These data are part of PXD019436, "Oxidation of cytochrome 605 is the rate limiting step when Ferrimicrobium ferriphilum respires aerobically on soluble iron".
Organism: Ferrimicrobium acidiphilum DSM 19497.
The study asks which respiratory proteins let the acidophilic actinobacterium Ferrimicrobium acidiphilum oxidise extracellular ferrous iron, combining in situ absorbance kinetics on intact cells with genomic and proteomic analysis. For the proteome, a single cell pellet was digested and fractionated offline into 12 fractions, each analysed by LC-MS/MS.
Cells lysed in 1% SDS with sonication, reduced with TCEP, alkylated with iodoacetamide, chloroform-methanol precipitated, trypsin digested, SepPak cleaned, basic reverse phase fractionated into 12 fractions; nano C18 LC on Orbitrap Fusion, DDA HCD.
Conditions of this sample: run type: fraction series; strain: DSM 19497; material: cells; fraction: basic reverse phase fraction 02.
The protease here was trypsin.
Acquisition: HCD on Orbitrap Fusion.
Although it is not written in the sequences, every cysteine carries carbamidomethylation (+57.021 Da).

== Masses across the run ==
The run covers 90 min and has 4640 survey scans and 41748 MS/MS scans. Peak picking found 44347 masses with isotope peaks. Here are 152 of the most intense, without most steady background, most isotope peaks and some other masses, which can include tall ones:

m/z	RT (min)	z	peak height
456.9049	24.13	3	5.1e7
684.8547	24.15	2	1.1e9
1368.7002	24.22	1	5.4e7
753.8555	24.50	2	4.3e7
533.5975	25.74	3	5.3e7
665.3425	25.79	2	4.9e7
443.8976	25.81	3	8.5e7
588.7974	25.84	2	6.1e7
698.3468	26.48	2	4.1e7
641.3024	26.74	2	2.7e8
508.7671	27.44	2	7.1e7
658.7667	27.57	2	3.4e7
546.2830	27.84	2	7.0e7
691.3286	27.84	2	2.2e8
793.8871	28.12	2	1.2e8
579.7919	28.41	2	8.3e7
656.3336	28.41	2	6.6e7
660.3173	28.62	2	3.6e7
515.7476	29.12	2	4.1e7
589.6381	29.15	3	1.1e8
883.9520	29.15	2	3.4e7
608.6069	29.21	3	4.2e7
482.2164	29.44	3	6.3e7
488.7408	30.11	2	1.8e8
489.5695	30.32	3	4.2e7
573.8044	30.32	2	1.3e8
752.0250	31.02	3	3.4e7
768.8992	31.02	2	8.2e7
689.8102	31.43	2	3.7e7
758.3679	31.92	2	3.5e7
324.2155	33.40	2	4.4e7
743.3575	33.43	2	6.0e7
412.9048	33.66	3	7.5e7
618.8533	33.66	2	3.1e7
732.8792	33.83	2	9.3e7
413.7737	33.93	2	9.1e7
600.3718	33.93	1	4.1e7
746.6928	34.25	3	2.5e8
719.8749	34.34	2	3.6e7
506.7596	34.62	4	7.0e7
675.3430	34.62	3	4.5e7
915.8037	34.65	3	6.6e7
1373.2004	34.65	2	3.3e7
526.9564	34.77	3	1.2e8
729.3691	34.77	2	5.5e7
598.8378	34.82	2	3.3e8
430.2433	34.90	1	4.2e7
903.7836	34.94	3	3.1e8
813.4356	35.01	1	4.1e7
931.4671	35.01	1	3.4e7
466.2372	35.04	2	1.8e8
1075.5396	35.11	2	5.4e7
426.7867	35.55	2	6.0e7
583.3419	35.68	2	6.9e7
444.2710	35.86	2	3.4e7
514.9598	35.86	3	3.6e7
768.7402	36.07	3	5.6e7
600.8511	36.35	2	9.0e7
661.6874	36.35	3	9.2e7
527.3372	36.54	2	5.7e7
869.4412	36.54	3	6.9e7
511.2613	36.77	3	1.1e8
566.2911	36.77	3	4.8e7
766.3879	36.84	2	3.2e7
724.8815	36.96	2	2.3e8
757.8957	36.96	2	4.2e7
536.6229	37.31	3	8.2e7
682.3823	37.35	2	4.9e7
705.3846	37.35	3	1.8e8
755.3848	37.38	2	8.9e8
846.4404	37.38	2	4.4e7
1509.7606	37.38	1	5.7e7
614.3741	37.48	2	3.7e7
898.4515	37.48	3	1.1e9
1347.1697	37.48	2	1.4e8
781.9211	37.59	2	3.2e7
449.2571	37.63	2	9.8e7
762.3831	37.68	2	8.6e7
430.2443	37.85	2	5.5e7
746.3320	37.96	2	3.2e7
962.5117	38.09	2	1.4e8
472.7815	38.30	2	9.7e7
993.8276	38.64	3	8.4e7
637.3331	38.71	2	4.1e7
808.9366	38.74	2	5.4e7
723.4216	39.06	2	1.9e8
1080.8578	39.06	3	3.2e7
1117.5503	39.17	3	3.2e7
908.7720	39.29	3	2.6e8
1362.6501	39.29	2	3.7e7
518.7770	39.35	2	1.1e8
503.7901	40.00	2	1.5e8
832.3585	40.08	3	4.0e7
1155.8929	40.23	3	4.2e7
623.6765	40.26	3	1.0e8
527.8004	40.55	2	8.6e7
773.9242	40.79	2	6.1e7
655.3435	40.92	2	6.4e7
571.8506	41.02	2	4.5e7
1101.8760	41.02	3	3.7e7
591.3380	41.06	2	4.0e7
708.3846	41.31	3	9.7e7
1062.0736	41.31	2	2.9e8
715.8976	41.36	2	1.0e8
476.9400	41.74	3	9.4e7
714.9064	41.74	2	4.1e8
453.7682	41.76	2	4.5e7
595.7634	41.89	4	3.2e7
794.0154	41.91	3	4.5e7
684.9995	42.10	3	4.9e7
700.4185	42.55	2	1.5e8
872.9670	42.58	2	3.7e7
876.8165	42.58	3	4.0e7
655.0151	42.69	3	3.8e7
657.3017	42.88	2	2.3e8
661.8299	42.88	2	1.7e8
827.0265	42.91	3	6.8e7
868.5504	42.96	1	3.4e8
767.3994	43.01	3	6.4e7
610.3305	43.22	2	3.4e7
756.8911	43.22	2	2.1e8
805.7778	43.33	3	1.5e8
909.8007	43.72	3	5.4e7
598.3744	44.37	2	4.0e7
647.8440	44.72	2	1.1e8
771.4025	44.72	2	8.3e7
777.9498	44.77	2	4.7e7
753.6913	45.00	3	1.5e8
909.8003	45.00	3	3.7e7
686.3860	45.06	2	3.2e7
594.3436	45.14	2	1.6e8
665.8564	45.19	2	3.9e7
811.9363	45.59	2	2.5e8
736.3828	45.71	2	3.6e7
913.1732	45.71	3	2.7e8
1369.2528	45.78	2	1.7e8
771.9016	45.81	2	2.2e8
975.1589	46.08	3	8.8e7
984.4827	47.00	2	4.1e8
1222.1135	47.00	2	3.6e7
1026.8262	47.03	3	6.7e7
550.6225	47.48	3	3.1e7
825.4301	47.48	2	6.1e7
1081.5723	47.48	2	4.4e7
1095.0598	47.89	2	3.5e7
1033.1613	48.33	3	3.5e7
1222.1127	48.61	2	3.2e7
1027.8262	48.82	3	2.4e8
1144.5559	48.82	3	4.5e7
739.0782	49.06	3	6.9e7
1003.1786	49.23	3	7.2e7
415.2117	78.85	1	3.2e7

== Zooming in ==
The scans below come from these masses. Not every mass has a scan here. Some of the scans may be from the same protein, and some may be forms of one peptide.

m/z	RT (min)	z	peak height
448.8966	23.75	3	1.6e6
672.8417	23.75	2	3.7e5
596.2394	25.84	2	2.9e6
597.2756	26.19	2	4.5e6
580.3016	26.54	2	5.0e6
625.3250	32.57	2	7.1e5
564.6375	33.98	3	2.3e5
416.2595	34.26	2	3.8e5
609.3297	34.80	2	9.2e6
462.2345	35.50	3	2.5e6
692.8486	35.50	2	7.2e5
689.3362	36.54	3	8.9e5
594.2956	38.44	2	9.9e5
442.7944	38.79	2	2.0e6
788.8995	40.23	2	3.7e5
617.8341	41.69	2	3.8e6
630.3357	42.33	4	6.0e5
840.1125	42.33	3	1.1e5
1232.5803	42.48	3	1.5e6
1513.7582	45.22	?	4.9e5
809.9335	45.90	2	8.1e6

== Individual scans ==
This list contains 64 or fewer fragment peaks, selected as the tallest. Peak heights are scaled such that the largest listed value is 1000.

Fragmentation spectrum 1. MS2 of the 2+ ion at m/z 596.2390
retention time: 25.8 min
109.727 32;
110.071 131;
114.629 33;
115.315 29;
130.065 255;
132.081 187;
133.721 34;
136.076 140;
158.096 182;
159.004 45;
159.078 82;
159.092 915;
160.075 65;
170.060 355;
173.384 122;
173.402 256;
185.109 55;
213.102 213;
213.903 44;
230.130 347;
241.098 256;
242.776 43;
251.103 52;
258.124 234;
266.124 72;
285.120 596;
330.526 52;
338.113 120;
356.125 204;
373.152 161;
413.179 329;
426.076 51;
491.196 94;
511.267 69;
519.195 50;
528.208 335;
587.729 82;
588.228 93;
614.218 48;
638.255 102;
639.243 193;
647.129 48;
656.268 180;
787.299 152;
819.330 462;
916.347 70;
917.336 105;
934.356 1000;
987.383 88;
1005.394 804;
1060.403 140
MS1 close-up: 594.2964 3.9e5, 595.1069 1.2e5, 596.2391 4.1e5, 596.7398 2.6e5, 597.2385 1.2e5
Peaks accounted for:
- y8, 934.356
- imm W, 159.092
- y9, 1005.394
- y2, 285.120
- y7, 819.330
- a2, 230.130
- y5, 528.208
- y4, 413.179
- b2, 258.124
- y6-17, 639.243
- y6, 656.268
- b3, 373.152
- imm Y, 136.076
- imm H, 110.071
- y8-17, 917.336
- y6-18, 638.255
- prec-17^2 isotope, 588.228
- y9-18, 987.383
- prec-17^2, 587.729
- int. GAH, 266.124
- y8-18, 916.347
Peptide candidates:
#1 WADYQDGAHE: secure
Source protein: Transcriptional regulator MraZ (mraZ, A0A0D8FWL5)

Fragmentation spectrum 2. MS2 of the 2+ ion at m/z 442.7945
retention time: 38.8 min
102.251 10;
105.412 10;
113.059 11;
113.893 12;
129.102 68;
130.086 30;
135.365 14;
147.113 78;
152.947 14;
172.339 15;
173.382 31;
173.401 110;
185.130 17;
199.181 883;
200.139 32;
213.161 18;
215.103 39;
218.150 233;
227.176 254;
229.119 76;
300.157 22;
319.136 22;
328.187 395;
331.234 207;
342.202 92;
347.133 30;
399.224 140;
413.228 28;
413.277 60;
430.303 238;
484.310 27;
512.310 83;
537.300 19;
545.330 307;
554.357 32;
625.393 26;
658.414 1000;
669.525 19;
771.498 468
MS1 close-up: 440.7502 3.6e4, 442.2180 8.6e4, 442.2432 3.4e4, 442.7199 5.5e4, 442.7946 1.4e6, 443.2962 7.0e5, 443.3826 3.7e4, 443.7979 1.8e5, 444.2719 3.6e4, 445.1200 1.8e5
Peaks accounted for:
- y6, 658.414
- a2, 199.181
- y7, 771.498
- int. IDV, 328.187
- y5, 545.330
- b2, 227.176
- y4, 430.303
- y2, 218.150
- y3, 331.234
- int. DVLA, 399.224
- int. LID, 342.202
- y1, 147.113
- int. ID, 229.119
- y1-18, 129.102
- y4-17, 413.277
- int. DV, 215.103
- b5, 554.357
- y2-18, 200.139
- y1-17, 130.086
- int. VL, 213.161
- int. LA, 185.130
Peptide candidates:
#1 ILIDVLAK: secure
Source protein: Putative HTH-type transcriptional regulator (FEAC_21860, A0A0D8FS46)

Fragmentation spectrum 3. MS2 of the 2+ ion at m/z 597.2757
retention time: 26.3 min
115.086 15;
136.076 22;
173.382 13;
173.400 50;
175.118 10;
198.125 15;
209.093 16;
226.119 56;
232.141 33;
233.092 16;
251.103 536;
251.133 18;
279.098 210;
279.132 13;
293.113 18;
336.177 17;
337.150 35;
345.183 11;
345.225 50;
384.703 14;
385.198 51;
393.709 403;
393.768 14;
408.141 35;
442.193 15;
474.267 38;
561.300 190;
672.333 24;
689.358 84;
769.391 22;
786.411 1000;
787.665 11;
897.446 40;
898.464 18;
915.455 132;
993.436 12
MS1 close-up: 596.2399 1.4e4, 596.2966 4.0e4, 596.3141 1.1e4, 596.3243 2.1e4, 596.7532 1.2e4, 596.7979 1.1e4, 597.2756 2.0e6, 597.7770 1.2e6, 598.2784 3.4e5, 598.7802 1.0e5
Peaks accounted for: nothing assigned
Peptide candidates: unassigned

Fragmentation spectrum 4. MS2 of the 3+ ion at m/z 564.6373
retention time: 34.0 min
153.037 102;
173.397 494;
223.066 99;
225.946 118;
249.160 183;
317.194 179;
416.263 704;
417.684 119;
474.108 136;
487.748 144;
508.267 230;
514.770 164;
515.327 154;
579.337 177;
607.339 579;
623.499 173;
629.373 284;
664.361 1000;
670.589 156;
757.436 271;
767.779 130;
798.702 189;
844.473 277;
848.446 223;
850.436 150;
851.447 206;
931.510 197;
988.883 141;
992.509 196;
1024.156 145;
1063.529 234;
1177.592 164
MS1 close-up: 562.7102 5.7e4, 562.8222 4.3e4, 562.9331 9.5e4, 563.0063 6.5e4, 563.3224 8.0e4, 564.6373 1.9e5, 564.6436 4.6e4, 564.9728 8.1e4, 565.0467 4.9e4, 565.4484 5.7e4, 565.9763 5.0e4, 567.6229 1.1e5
Peaks accounted for:
- b6, 664.361
- y4, 416.263
- b5, 607.339
- y6, 629.373
- y9, 844.473
- y8, 757.436
- b11, 1063.529
- b4, 508.267
- b8, 848.446
- y10, 931.510
- b10, 992.509
- y3, 317.194
- b12, 1177.592
- y11^2, 514.770
- y5, 515.327
- b10-18^2, 487.748
Peptide candidates:
#1 RGFFVGPSSGANVVAAR: secure
Source protein: Cysteine synthase (cysK, A0A0D8FVF2)

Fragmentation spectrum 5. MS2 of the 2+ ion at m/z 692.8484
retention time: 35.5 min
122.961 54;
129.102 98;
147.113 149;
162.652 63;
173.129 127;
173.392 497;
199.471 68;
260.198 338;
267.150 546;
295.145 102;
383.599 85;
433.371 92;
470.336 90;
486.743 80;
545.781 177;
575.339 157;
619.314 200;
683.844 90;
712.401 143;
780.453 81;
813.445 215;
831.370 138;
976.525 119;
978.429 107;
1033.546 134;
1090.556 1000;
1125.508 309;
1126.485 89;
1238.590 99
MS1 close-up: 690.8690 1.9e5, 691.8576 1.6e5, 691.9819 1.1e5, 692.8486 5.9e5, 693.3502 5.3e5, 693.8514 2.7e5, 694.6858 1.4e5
Peaks accounted for:
- y10, 1090.556
- a2, 267.150
- y2, 260.198
- b10, 1125.508
- y7, 813.445
- y11^2, 619.314
- y10^2, 545.781
- y5, 575.339
- y1, 147.113
- y6, 712.401
- y9, 1033.546
- y8, 976.525
- b2, 295.145
- b11, 1238.590
- y1-18, 129.102
- prec-18^2, 683.844
Peptide candidates:
#1 FFGGYTHSLDLK: secure
Source protein: Transcriptional regulator MraZ (mraZ, A0A0D8FWL5)

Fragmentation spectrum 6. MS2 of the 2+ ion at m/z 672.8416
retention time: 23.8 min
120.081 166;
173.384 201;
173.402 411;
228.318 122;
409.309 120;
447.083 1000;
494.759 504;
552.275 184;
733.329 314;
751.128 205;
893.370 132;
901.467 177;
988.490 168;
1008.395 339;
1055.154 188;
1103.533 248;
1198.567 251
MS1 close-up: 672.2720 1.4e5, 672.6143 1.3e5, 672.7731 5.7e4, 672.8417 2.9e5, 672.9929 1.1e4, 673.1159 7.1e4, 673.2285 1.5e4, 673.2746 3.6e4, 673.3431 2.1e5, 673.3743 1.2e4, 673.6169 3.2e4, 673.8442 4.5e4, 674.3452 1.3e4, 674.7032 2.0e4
Peaks accounted for:
- y9^2, 494.759
- b12, 1198.567
- y10, 1103.533
- y10^2, 552.275
- y8, 901.467
- y9, 988.490
Peptide candidates:
#1 GALDSPDREGSLK: probable
Source protein: Vitamin B12-dependent ribonucleotide reductase (nrdJ, A0A0D8FYV7)

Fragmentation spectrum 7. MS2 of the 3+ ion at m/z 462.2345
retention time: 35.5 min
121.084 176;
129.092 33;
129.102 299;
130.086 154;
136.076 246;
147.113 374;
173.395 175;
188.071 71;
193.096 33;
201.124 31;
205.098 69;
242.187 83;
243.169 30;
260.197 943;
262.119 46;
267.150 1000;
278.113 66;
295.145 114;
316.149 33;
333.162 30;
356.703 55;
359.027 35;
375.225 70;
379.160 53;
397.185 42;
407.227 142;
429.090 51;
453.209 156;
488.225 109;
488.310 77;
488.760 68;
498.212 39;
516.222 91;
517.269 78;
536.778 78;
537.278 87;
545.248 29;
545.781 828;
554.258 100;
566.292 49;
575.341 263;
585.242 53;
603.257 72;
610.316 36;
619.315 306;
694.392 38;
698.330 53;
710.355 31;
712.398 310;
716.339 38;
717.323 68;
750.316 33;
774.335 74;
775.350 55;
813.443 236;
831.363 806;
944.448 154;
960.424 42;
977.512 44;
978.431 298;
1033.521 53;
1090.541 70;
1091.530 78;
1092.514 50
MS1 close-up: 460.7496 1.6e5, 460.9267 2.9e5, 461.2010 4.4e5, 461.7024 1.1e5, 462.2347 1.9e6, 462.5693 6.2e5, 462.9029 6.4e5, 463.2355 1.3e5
The same neutral mass as scan 5, in a different charge state and at about the same time. Shared peaks include scan 5's b2, y1, y2, y5, y6, y7, y10^2 and y11^2.
Peaks accounted for:
- a2, 267.150
- y2, 260.197
- y10^2, 545.781
- y1, 147.113
- y6, 712.398
- y11^2, 619.315
- y1-18, 129.102
- y5, 575.341
- imm Y, 136.076
- y7, 813.443
- int. HSLD, 453.209
- y1-17, 130.086
- y7^2, 407.227
- b2, 295.145
- y10-18^2 isotope, 537.278
- y2-18, 242.187
- y9^2, 517.269
- y10-18^2, 536.778
- y4, 488.310
- y3, 375.225
- int. FG, 205.098
- y8^2, 488.760
- int. GGY, 278.113
- y6^2, 356.703
- int. GGYT, 379.160
- int. FGG, 262.119
- y6-18, 694.392
- int. SLD, 316.149
- int. SL, 201.124
- y2-17, 243.169
Peptide candidates:
#1 FFGGYTHSLDLK: secure
Source protein: Transcriptional regulator MraZ (mraZ, A0A0D8FWL5)

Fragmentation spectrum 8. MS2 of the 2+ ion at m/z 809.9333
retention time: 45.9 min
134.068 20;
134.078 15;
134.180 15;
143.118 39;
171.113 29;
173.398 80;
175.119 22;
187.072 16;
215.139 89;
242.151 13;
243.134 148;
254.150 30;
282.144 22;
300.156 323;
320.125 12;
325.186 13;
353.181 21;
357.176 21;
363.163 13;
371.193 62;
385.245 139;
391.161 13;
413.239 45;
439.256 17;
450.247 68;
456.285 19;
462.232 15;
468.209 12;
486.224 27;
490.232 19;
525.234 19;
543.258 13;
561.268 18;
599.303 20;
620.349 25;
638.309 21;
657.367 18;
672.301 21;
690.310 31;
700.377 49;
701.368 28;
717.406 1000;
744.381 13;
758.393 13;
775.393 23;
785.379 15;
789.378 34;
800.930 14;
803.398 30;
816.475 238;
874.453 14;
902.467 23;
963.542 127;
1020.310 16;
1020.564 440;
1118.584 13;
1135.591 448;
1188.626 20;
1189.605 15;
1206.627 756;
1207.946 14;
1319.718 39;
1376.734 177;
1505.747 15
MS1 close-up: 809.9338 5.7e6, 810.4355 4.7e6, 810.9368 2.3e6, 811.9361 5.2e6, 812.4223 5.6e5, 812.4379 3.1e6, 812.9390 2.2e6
Peaks accounted for:
- y6, 717.406
- y11, 1206.627
- y10, 1135.591
- y9, 1020.564
- b3, 300.156
- y7, 816.475
- y13, 1376.734
- b2, 243.134
- a4, 385.245
- y8, 963.542
- a2, 215.139
- y3, 450.247
- int. EGIA, 371.193
- y6-17, 700.377
- b4, 413.239
- y12, 1319.718
- int. GI-28, 143.118
- b8, 803.398
- int. VPG, 254.150
- int. GI, 171.113
- y5, 620.349
- b9, 902.467
- b3-18, 282.144
- y1, 175.119
- int. GIAD, 357.176
- b7-18, 638.309
- y11-18, 1188.626
- b6, 599.303
- int. EG, 187.072
- b8-18, 785.379
- y11-17, 1189.605
- prec-18^2, 800.930
- y14-18^2, 744.381
- int. GIA, 242.151
- int. ADGF, 391.161
- int. DGF, 320.125
Peptide candidates:
#1 IEGIADGFVPGIFQR: secure
Source protein: Cysteine synthase (cysK, A0A0D8FVF2)

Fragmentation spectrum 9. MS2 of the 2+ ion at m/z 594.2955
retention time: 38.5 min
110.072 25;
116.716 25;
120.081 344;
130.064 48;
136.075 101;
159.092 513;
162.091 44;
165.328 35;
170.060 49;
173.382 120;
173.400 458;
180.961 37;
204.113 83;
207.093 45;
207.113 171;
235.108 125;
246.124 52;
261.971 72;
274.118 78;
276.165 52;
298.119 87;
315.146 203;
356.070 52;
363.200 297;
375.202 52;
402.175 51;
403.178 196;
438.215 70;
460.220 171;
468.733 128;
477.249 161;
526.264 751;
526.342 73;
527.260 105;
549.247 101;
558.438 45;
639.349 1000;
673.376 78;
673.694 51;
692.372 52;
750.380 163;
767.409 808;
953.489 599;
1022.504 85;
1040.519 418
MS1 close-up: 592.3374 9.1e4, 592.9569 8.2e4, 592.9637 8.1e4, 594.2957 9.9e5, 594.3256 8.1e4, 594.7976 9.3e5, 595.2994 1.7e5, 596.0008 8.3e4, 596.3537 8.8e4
Peaks accounted for:
- y5, 639.349
- y6, 767.409
- y4, 526.264
- y7, 953.489
- imm W, 159.092
- y8, 1040.519
- imm F, 120.081
- y3, 363.200
- int. WQ, 315.146
- b3-18, 403.178
- a2, 207.113
- y6-17, 750.380
- y7^2, 477.249
- y7-17^2, 468.733
- b2, 235.108
- imm Y, 136.075
- b4, 549.247
- y8-18, 1022.504
- int. SW, 274.118
- y2, 276.165
- y6-18^2, 375.202
- int. SW-28, 246.124
Peptide candidates:
#1 FSWQLYSTR: secure
Source protein: Exodeoxyribonuclease 7 large subunit (xseA, A0A0D8FT59)

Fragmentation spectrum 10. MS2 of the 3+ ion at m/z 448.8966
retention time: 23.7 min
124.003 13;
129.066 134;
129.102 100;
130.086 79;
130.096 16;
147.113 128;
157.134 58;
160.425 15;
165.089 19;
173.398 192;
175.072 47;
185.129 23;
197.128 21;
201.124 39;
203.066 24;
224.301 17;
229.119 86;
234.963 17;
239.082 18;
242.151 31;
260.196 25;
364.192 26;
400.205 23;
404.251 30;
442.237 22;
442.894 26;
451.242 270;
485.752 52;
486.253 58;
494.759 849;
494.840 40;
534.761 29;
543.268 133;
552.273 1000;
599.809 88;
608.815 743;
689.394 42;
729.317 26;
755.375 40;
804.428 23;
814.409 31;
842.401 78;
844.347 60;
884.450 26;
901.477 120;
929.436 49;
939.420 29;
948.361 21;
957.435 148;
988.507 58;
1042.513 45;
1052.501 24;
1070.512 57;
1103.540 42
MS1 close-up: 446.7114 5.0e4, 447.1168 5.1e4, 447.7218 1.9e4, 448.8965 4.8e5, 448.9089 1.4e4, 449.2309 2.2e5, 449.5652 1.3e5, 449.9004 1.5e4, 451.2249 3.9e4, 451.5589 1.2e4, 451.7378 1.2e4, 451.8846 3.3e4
Same neutral mass as scan 6, at another charge and at about the same time. Recurring here: that scan's y8, y9, y9^2, y10 and y10^2.
Peaks accounted for:
- y10^2, 552.273
- y9^2, 494.759
- y11^2, 608.815
- y8^2, 451.242
- b2, 129.066
- y10-18^2, 543.268
- y1, 147.113
- y8, 901.477
- y1-18, 129.102
- y11-18^2, 599.809
- int. LD, 229.119
- y1-17, 130.086
- int. AL-28, 157.134
- y9, 988.507
- y9-18^2 isotope, 486.253
- y9-18^2, 485.752
- int. DS-28, 175.072
- y6, 689.394
- y10, 1103.540
- int. SL, 201.124
- b3, 242.151
- y4, 404.251
- prec-18^3, 442.894
- y8-17, 884.450
- y2, 260.196
- int. DS, 203.066
- y7, 804.428
- int. AL, 185.129
- y8-18^2, 442.237
Peptide candidates:
#1 GALDSPDREGSLK: secure
Source protein: Vitamin B12-dependent ribonucleotide reductase (nrdJ, A0A0D8FYV7)

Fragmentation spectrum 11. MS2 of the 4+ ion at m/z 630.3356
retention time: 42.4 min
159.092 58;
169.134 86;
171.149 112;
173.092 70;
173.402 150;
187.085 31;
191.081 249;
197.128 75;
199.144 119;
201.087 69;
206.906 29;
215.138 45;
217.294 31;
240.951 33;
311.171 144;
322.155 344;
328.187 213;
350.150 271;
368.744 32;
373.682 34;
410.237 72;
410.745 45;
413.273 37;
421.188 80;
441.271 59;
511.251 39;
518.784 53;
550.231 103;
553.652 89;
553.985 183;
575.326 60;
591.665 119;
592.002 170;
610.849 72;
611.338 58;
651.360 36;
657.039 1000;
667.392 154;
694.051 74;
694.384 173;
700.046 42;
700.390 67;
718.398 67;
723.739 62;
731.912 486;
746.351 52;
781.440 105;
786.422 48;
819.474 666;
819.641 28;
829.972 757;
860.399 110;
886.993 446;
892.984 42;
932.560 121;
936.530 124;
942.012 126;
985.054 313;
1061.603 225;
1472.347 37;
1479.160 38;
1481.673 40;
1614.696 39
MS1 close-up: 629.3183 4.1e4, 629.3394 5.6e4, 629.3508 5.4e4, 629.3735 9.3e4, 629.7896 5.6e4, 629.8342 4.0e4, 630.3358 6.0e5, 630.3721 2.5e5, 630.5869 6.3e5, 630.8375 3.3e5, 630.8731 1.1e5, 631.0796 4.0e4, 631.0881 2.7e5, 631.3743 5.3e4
Peaks accounted for:
- y18^3, 657.039
- y15^2, 829.972
- y13^2, 731.912
- y16^2, 886.993
- a2, 322.155
- y18^2, 985.054
- b2, 350.150
- y16^3 isotope, 592.002
- y12^2, 667.392
- int. PVN, 311.171
- y17^2, 936.530
- y16^3, 591.665
- b7, 860.399
- y14^2, 781.440
- b4, 550.231
- y15^3, 553.652
- int. PV-28, 169.134
- b3, 421.188
- int. PV, 197.128
- y11^2, 610.849
- int. AE-28, 173.092
- int. AE, 201.087
- y20^3, 723.739
- imm W, 159.092
- y9^2, 518.784
- b6, 746.351
- int. LT, 215.138
- y19^3, 700.046
Peptide candidates:
#1 YWAEPVNPVELALHRPAELTGR: secure
Source protein: Uncharacterized protein (FEAC_06070, A0A0D8FWZ2)
Likely interfering peptide: VVELPSTFVLR, charge 2, m/z 630.37; its peaks: b2 199.144, b3 328.187, b4 441.271, y7 819.474, y8 932.560, y9 1061.603

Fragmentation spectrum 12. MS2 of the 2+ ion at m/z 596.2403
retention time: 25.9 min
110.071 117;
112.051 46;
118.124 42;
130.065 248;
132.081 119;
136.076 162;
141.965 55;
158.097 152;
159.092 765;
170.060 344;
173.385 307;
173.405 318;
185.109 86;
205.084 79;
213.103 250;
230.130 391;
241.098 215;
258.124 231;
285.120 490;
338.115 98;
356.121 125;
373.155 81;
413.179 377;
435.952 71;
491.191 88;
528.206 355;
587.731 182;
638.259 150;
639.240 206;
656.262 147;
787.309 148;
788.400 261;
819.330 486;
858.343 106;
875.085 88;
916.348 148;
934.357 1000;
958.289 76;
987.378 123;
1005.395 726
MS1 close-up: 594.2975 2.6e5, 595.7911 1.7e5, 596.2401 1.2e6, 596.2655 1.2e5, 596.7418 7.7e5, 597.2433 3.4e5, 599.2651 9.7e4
Same precursor as scan 1 and at about the same time. The peaks in common include scan 1's b3, y2, y4, y5, y6, y7, y8 and y9.
Peaks accounted for:
- y8, 934.357
- imm W, 159.092
- y9, 1005.395
- y2, 285.120
- y7, 819.330
- a2, 230.130
- y4, 413.179
- y5, 528.206
- b2, 258.124
- y6-17, 639.240
- prec-17^2, 587.731
- imm Y, 136.076
- y6-18, 638.259
- y8-18, 916.348
- y6, 656.262
- y9-18, 987.378
- imm H, 110.071
- b3, 373.155
Peptide candidates:
#1 WADYQDGAHE: secure
Source protein: Transcriptional regulator MraZ (mraZ, A0A0D8FWL5)

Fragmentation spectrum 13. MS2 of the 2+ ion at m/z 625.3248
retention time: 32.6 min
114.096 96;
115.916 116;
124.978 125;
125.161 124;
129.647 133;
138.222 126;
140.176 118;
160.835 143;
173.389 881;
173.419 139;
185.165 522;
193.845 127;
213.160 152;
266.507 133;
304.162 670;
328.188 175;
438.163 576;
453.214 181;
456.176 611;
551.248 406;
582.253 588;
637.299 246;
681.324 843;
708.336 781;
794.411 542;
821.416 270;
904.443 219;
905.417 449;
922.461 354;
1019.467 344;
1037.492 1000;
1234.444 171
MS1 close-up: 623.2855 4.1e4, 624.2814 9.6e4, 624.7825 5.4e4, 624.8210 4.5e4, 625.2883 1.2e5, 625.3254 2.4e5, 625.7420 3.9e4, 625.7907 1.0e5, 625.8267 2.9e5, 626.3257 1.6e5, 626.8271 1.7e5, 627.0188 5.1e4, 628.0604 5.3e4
Peaks accounted for:
- y9, 1037.492
- y6, 708.336
- a2, 185.165
- y8, 922.461
- y7, 821.416
- y5, 637.299
- y8-18, 904.443
- b3, 328.188
- b2, 213.160
Peptide candidates:
#1 IVDTLASW[Dioxidation]GQK: probable
Source protein: Vitamin B12-dependent ribonucleotide reductase (nrdJ, A0A0D8FYV7)

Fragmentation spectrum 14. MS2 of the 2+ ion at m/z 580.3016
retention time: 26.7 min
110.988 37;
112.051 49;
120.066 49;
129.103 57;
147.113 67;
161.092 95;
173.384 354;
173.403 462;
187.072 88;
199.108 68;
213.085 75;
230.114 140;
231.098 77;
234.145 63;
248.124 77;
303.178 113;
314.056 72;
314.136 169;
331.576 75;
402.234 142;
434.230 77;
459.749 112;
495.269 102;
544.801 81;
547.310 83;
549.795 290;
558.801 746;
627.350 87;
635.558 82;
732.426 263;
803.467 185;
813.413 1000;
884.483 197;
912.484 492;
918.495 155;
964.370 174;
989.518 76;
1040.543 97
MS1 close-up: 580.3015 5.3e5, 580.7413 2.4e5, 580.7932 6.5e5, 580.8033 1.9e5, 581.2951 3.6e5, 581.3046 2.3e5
Peaks accounted for:
- b7, 813.413
- b8, 912.484
- a8, 884.483
- y2-18, 230.114
- b9, 1040.543
- b5, 627.350
- y2, 248.124
- y2-17, 231.098
- y1, 120.066
Peptide candidates:
#1 VRLEEGEVQT: probable
Source protein: Exodeoxyribonuclease 7 large subunit (xseA, A0A0D8FT59)

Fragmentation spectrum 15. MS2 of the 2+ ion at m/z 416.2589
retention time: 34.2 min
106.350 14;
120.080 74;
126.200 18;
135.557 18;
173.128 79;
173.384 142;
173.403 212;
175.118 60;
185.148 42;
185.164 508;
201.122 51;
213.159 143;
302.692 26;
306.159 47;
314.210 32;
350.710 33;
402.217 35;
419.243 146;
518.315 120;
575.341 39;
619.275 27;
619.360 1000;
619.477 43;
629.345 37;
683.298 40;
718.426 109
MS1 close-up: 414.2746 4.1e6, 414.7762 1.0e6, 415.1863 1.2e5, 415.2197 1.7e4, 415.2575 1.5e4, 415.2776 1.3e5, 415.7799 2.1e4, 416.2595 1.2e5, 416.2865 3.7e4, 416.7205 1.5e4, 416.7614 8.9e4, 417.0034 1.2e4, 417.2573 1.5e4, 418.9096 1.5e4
Peaks accounted for:
- y5, 619.360
- a2, 185.164
- y3, 419.243
- b2, 213.159
- y4, 518.315
- y6, 718.426
- int. VT-28, 173.128
- y1, 175.118
- int. VT, 201.122
- y2, 306.159
- y3-17, 402.217
- y6-18^2, 350.710
- b3, 314.210
Peptide candidates:
#1 LVTVLMR: secure
Source protein: Exodeoxyribonuclease 7 large subunit (xseA, A0A0D8FT59)

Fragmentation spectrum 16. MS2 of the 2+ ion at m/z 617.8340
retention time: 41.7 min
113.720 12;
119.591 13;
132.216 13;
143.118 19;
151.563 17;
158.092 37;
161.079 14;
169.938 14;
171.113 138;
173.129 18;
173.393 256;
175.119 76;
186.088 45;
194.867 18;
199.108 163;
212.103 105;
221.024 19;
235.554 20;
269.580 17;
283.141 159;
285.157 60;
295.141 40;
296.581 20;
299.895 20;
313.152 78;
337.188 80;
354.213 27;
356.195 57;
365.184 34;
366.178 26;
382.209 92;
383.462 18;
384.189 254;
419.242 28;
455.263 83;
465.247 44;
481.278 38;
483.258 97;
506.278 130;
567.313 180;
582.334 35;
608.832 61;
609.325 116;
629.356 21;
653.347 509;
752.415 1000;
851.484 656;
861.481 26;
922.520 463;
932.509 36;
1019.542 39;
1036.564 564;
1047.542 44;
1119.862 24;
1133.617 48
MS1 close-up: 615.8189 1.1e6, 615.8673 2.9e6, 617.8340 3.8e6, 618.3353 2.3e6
Peaks accounted for:
- y6, 752.415
- y7, 851.484
- y9, 1036.564
- y5, 653.347
- y8, 922.520
- b4, 384.189
- y10^2, 567.313
- b2, 199.108
- int. PNA, 283.141
- a2, 171.113
- y4, 506.278
- prec-17^2, 609.325
- int. PN, 212.103
- b5, 483.258
- int. PNAV, 382.209
- a5, 455.263
- b3, 313.152
- y1, 175.119
- prec-18^2, 608.832
- a3, 285.157
- a4, 356.195
- y10, 1133.617
- int. NA, 186.088
- b5-18, 465.247
- b3-18, 295.141
- y9-17, 1019.542
- int. PNAVV, 481.278
- y1-17, 158.092
- y3, 419.242
- b4-18, 366.178
Peptide candidates:
#1 TPNAVVFSMLR: secure
Source protein: Colanic acid/biofilm transcriptional regulator (FEAC_12430, A0A0D8FVD7)

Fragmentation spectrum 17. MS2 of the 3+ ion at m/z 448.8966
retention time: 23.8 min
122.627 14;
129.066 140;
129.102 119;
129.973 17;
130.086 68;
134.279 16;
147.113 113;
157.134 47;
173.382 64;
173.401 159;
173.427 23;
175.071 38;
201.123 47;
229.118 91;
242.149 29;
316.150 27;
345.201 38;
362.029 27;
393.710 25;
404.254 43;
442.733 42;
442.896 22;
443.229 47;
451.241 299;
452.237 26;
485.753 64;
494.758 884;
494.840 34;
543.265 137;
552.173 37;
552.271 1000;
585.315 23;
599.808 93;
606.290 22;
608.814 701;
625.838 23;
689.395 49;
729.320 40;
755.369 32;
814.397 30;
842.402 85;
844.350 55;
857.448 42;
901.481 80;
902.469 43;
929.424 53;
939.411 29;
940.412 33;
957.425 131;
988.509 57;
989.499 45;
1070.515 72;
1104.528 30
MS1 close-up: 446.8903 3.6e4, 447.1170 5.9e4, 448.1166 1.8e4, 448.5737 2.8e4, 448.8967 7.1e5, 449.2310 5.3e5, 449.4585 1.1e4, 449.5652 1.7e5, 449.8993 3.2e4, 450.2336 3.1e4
The same precursor as scan 10 and at about the same time. Shared peaks include that scan's y4, y6, y8, y8^2, y9, y9^2, y10^2 and y11^2.
Peaks accounted for:
- y10^2, 552.271
- y9^2, 494.758
- y11^2, 608.814
- y8^2, 451.241
- b2, 129.066
- y10-18^2, 543.265
- y1-18, 129.102
- y1, 147.113
- y11-18^2, 599.808
- int. LD, 229.118
- y8, 901.481
- y1-17, 130.086
- y9-18^2, 485.753
- y9, 988.509
- y6, 689.395
- int. SL, 201.123
- y4, 404.254
- y8-17^2, 442.733
- y6^2, 345.201
- b3, 242.149
- int. LDS, 316.150
- y7-18^2, 393.710
- prec-18^3, 442.896
Peptide candidates:
#1 GALDSPDREGSLK: secure
Source protein: Vitamin B12-dependent ribonucleotide reductase (nrdJ, A0A0D8FYV7)

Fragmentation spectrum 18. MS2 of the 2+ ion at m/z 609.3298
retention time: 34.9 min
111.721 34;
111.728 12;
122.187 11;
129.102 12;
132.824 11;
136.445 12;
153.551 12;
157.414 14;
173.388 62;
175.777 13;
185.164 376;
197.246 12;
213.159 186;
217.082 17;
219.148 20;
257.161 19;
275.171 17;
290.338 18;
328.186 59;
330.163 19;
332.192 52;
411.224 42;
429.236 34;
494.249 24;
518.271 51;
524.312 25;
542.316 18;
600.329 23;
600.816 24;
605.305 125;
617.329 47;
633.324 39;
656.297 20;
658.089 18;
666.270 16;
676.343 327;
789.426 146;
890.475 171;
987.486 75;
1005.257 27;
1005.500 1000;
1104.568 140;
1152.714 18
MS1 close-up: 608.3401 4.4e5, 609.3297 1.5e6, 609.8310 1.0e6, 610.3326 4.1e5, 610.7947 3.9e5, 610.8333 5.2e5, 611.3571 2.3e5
Compared with scan 13, the neutral mass is about 31.99 Da lighter. Shared peaks include that scan's b2 and b3. Shifted by that mass: that scan's y5 to 605.305, y6 to 676.343, y7 to 789.426, y8 to 890.475, y9 to 1005.500.
Peaks accounted for:
- y9, 1005.500
- a2, 185.164
- y6, 676.343
- b2, 213.159
- y8, 890.475
- y7, 789.426
- y10, 1104.568
- y5, 605.305
- y9-18, 987.486
- b3, 328.186
- y3, 332.192
- y4, 518.271
- b4-18, 411.224
- b4, 429.236
- b5-18, 524.312
- prec-17^2, 600.816
- y9-18^2, 494.249
- prec-18^2, 600.329
- y6-17^2, 330.163
- y2-18, 257.161
- b5, 542.316
- y2, 275.171
- int. DT, 217.082
- y1-18, 129.102
Peptide candidates:
#1 IVDTLASWGQK: secure
Source protein: Vitamin B12-dependent ribonucleotide reductase (nrdJ, A0A0D8FYV7)

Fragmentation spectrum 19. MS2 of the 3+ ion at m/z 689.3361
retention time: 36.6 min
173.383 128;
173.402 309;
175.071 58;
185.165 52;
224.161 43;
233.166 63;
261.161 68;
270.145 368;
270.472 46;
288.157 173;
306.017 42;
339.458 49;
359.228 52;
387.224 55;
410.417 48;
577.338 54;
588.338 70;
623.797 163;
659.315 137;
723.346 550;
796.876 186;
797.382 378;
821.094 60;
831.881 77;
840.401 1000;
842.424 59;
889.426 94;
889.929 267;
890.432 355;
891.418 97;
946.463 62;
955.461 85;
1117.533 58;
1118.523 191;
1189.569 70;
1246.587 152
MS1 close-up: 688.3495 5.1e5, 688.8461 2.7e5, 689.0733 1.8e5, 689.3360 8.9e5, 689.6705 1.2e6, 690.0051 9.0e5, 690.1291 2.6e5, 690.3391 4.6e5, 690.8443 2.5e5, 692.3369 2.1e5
Peaks accounted for:
- y17^2, 840.401
- y15^2, 723.346
- b3-18, 270.145
- y18^2 isotope, 890.432
- y18^2, 889.929
- y10, 1118.523
- y16^2, 796.876
- b3, 288.157
- y12^2, 623.797
- y12, 1246.587
- y13^2, 659.315
- y9, 955.461
- y17-17^2, 831.881
- y6, 588.338
- y11, 1189.569
- b20^2, 946.463
- b2, 175.071
- b4, 387.224
- a4, 359.228
Peptide candidates:
#1 SSLVSFAGAGAYDHDLSAAAR: secure
Source protein: Putative glycine dehydrogenase (Decarboxylating) subunit 1 (gcvPA, A0A0D8FYA5)

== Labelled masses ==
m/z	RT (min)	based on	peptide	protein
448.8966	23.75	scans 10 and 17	GALDSPDREGSLK	nrdJ
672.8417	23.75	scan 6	GALDSPDREGSLK	nrdJ
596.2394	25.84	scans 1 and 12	WADYQDGAHE	mraZ
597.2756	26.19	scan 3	unknown	-
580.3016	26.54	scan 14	VRLEEGEVQT	xseA
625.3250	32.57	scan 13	IVDTLASW[Dioxidation]GQK	nrdJ
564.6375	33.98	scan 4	RGFFVGPSSGANVVAAR	cysK
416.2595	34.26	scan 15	LVTVLMR	xseA
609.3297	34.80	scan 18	IVDTLASWGQK	nrdJ
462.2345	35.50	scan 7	FFGGYTHSLDLK	mraZ
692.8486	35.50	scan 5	FFGGYTHSLDLK	mraZ
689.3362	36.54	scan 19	SSLVSFAGAGAYDHDLSAAAR	gcvPA
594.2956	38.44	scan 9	FSWQLYSTR	xseA
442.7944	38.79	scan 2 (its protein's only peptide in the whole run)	ILIDVLAK	Putative HTH-type transcriptional regulator (A0A0D8FS46) (rests on one peptide)
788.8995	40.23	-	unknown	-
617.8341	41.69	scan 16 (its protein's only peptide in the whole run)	TPNAVVFSMLR	Colanic acid/biofilm transcriptional regulator (A0A0D8FVD7) (rests on one peptide)
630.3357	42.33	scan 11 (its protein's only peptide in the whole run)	YWAEPVNPVELALHRPAELTGR	Uncharacterized protein (A0A0D8FWZ2) (rests on one peptide)
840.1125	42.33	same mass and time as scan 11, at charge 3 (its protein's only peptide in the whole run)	YWAEPVNPVELALHRPAELTGR	Uncharacterized protein (A0A0D8FWZ2) (rests on one peptide)
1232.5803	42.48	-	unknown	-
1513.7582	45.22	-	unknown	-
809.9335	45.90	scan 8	IEGIADGFVPGIFQR	cysK

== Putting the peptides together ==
- Scans 1, 5, 7 and 12: 2 peptides of Transcriptional regulator MraZ (mraZ, A0A0D8FWL5). These scans cover residues 18-29 and 138-147 of its 147 residues.
- Scans 4 and 8: 2 peptides of Cysteine synthase (cysK, A0A0D8FVF2). These scans cover residues 215-229 and 255-271 of its 306 residues.
- Scans 6, 10, 13, 17 and 18: 2 peptides of Vitamin B12-dependent ribonucleotide reductase (nrdJ, A0A0D8FYV7). These scans cover residues 68-80 and 86-96 of its 916 residues.
- Scans 9, 14 and 15: 3 peptides of Exodeoxyribonuclease 7 large subunit (xseA, A0A0D8FT59). These scans cover residues 179-187, 436-442 and 448-457 of its 457 residues.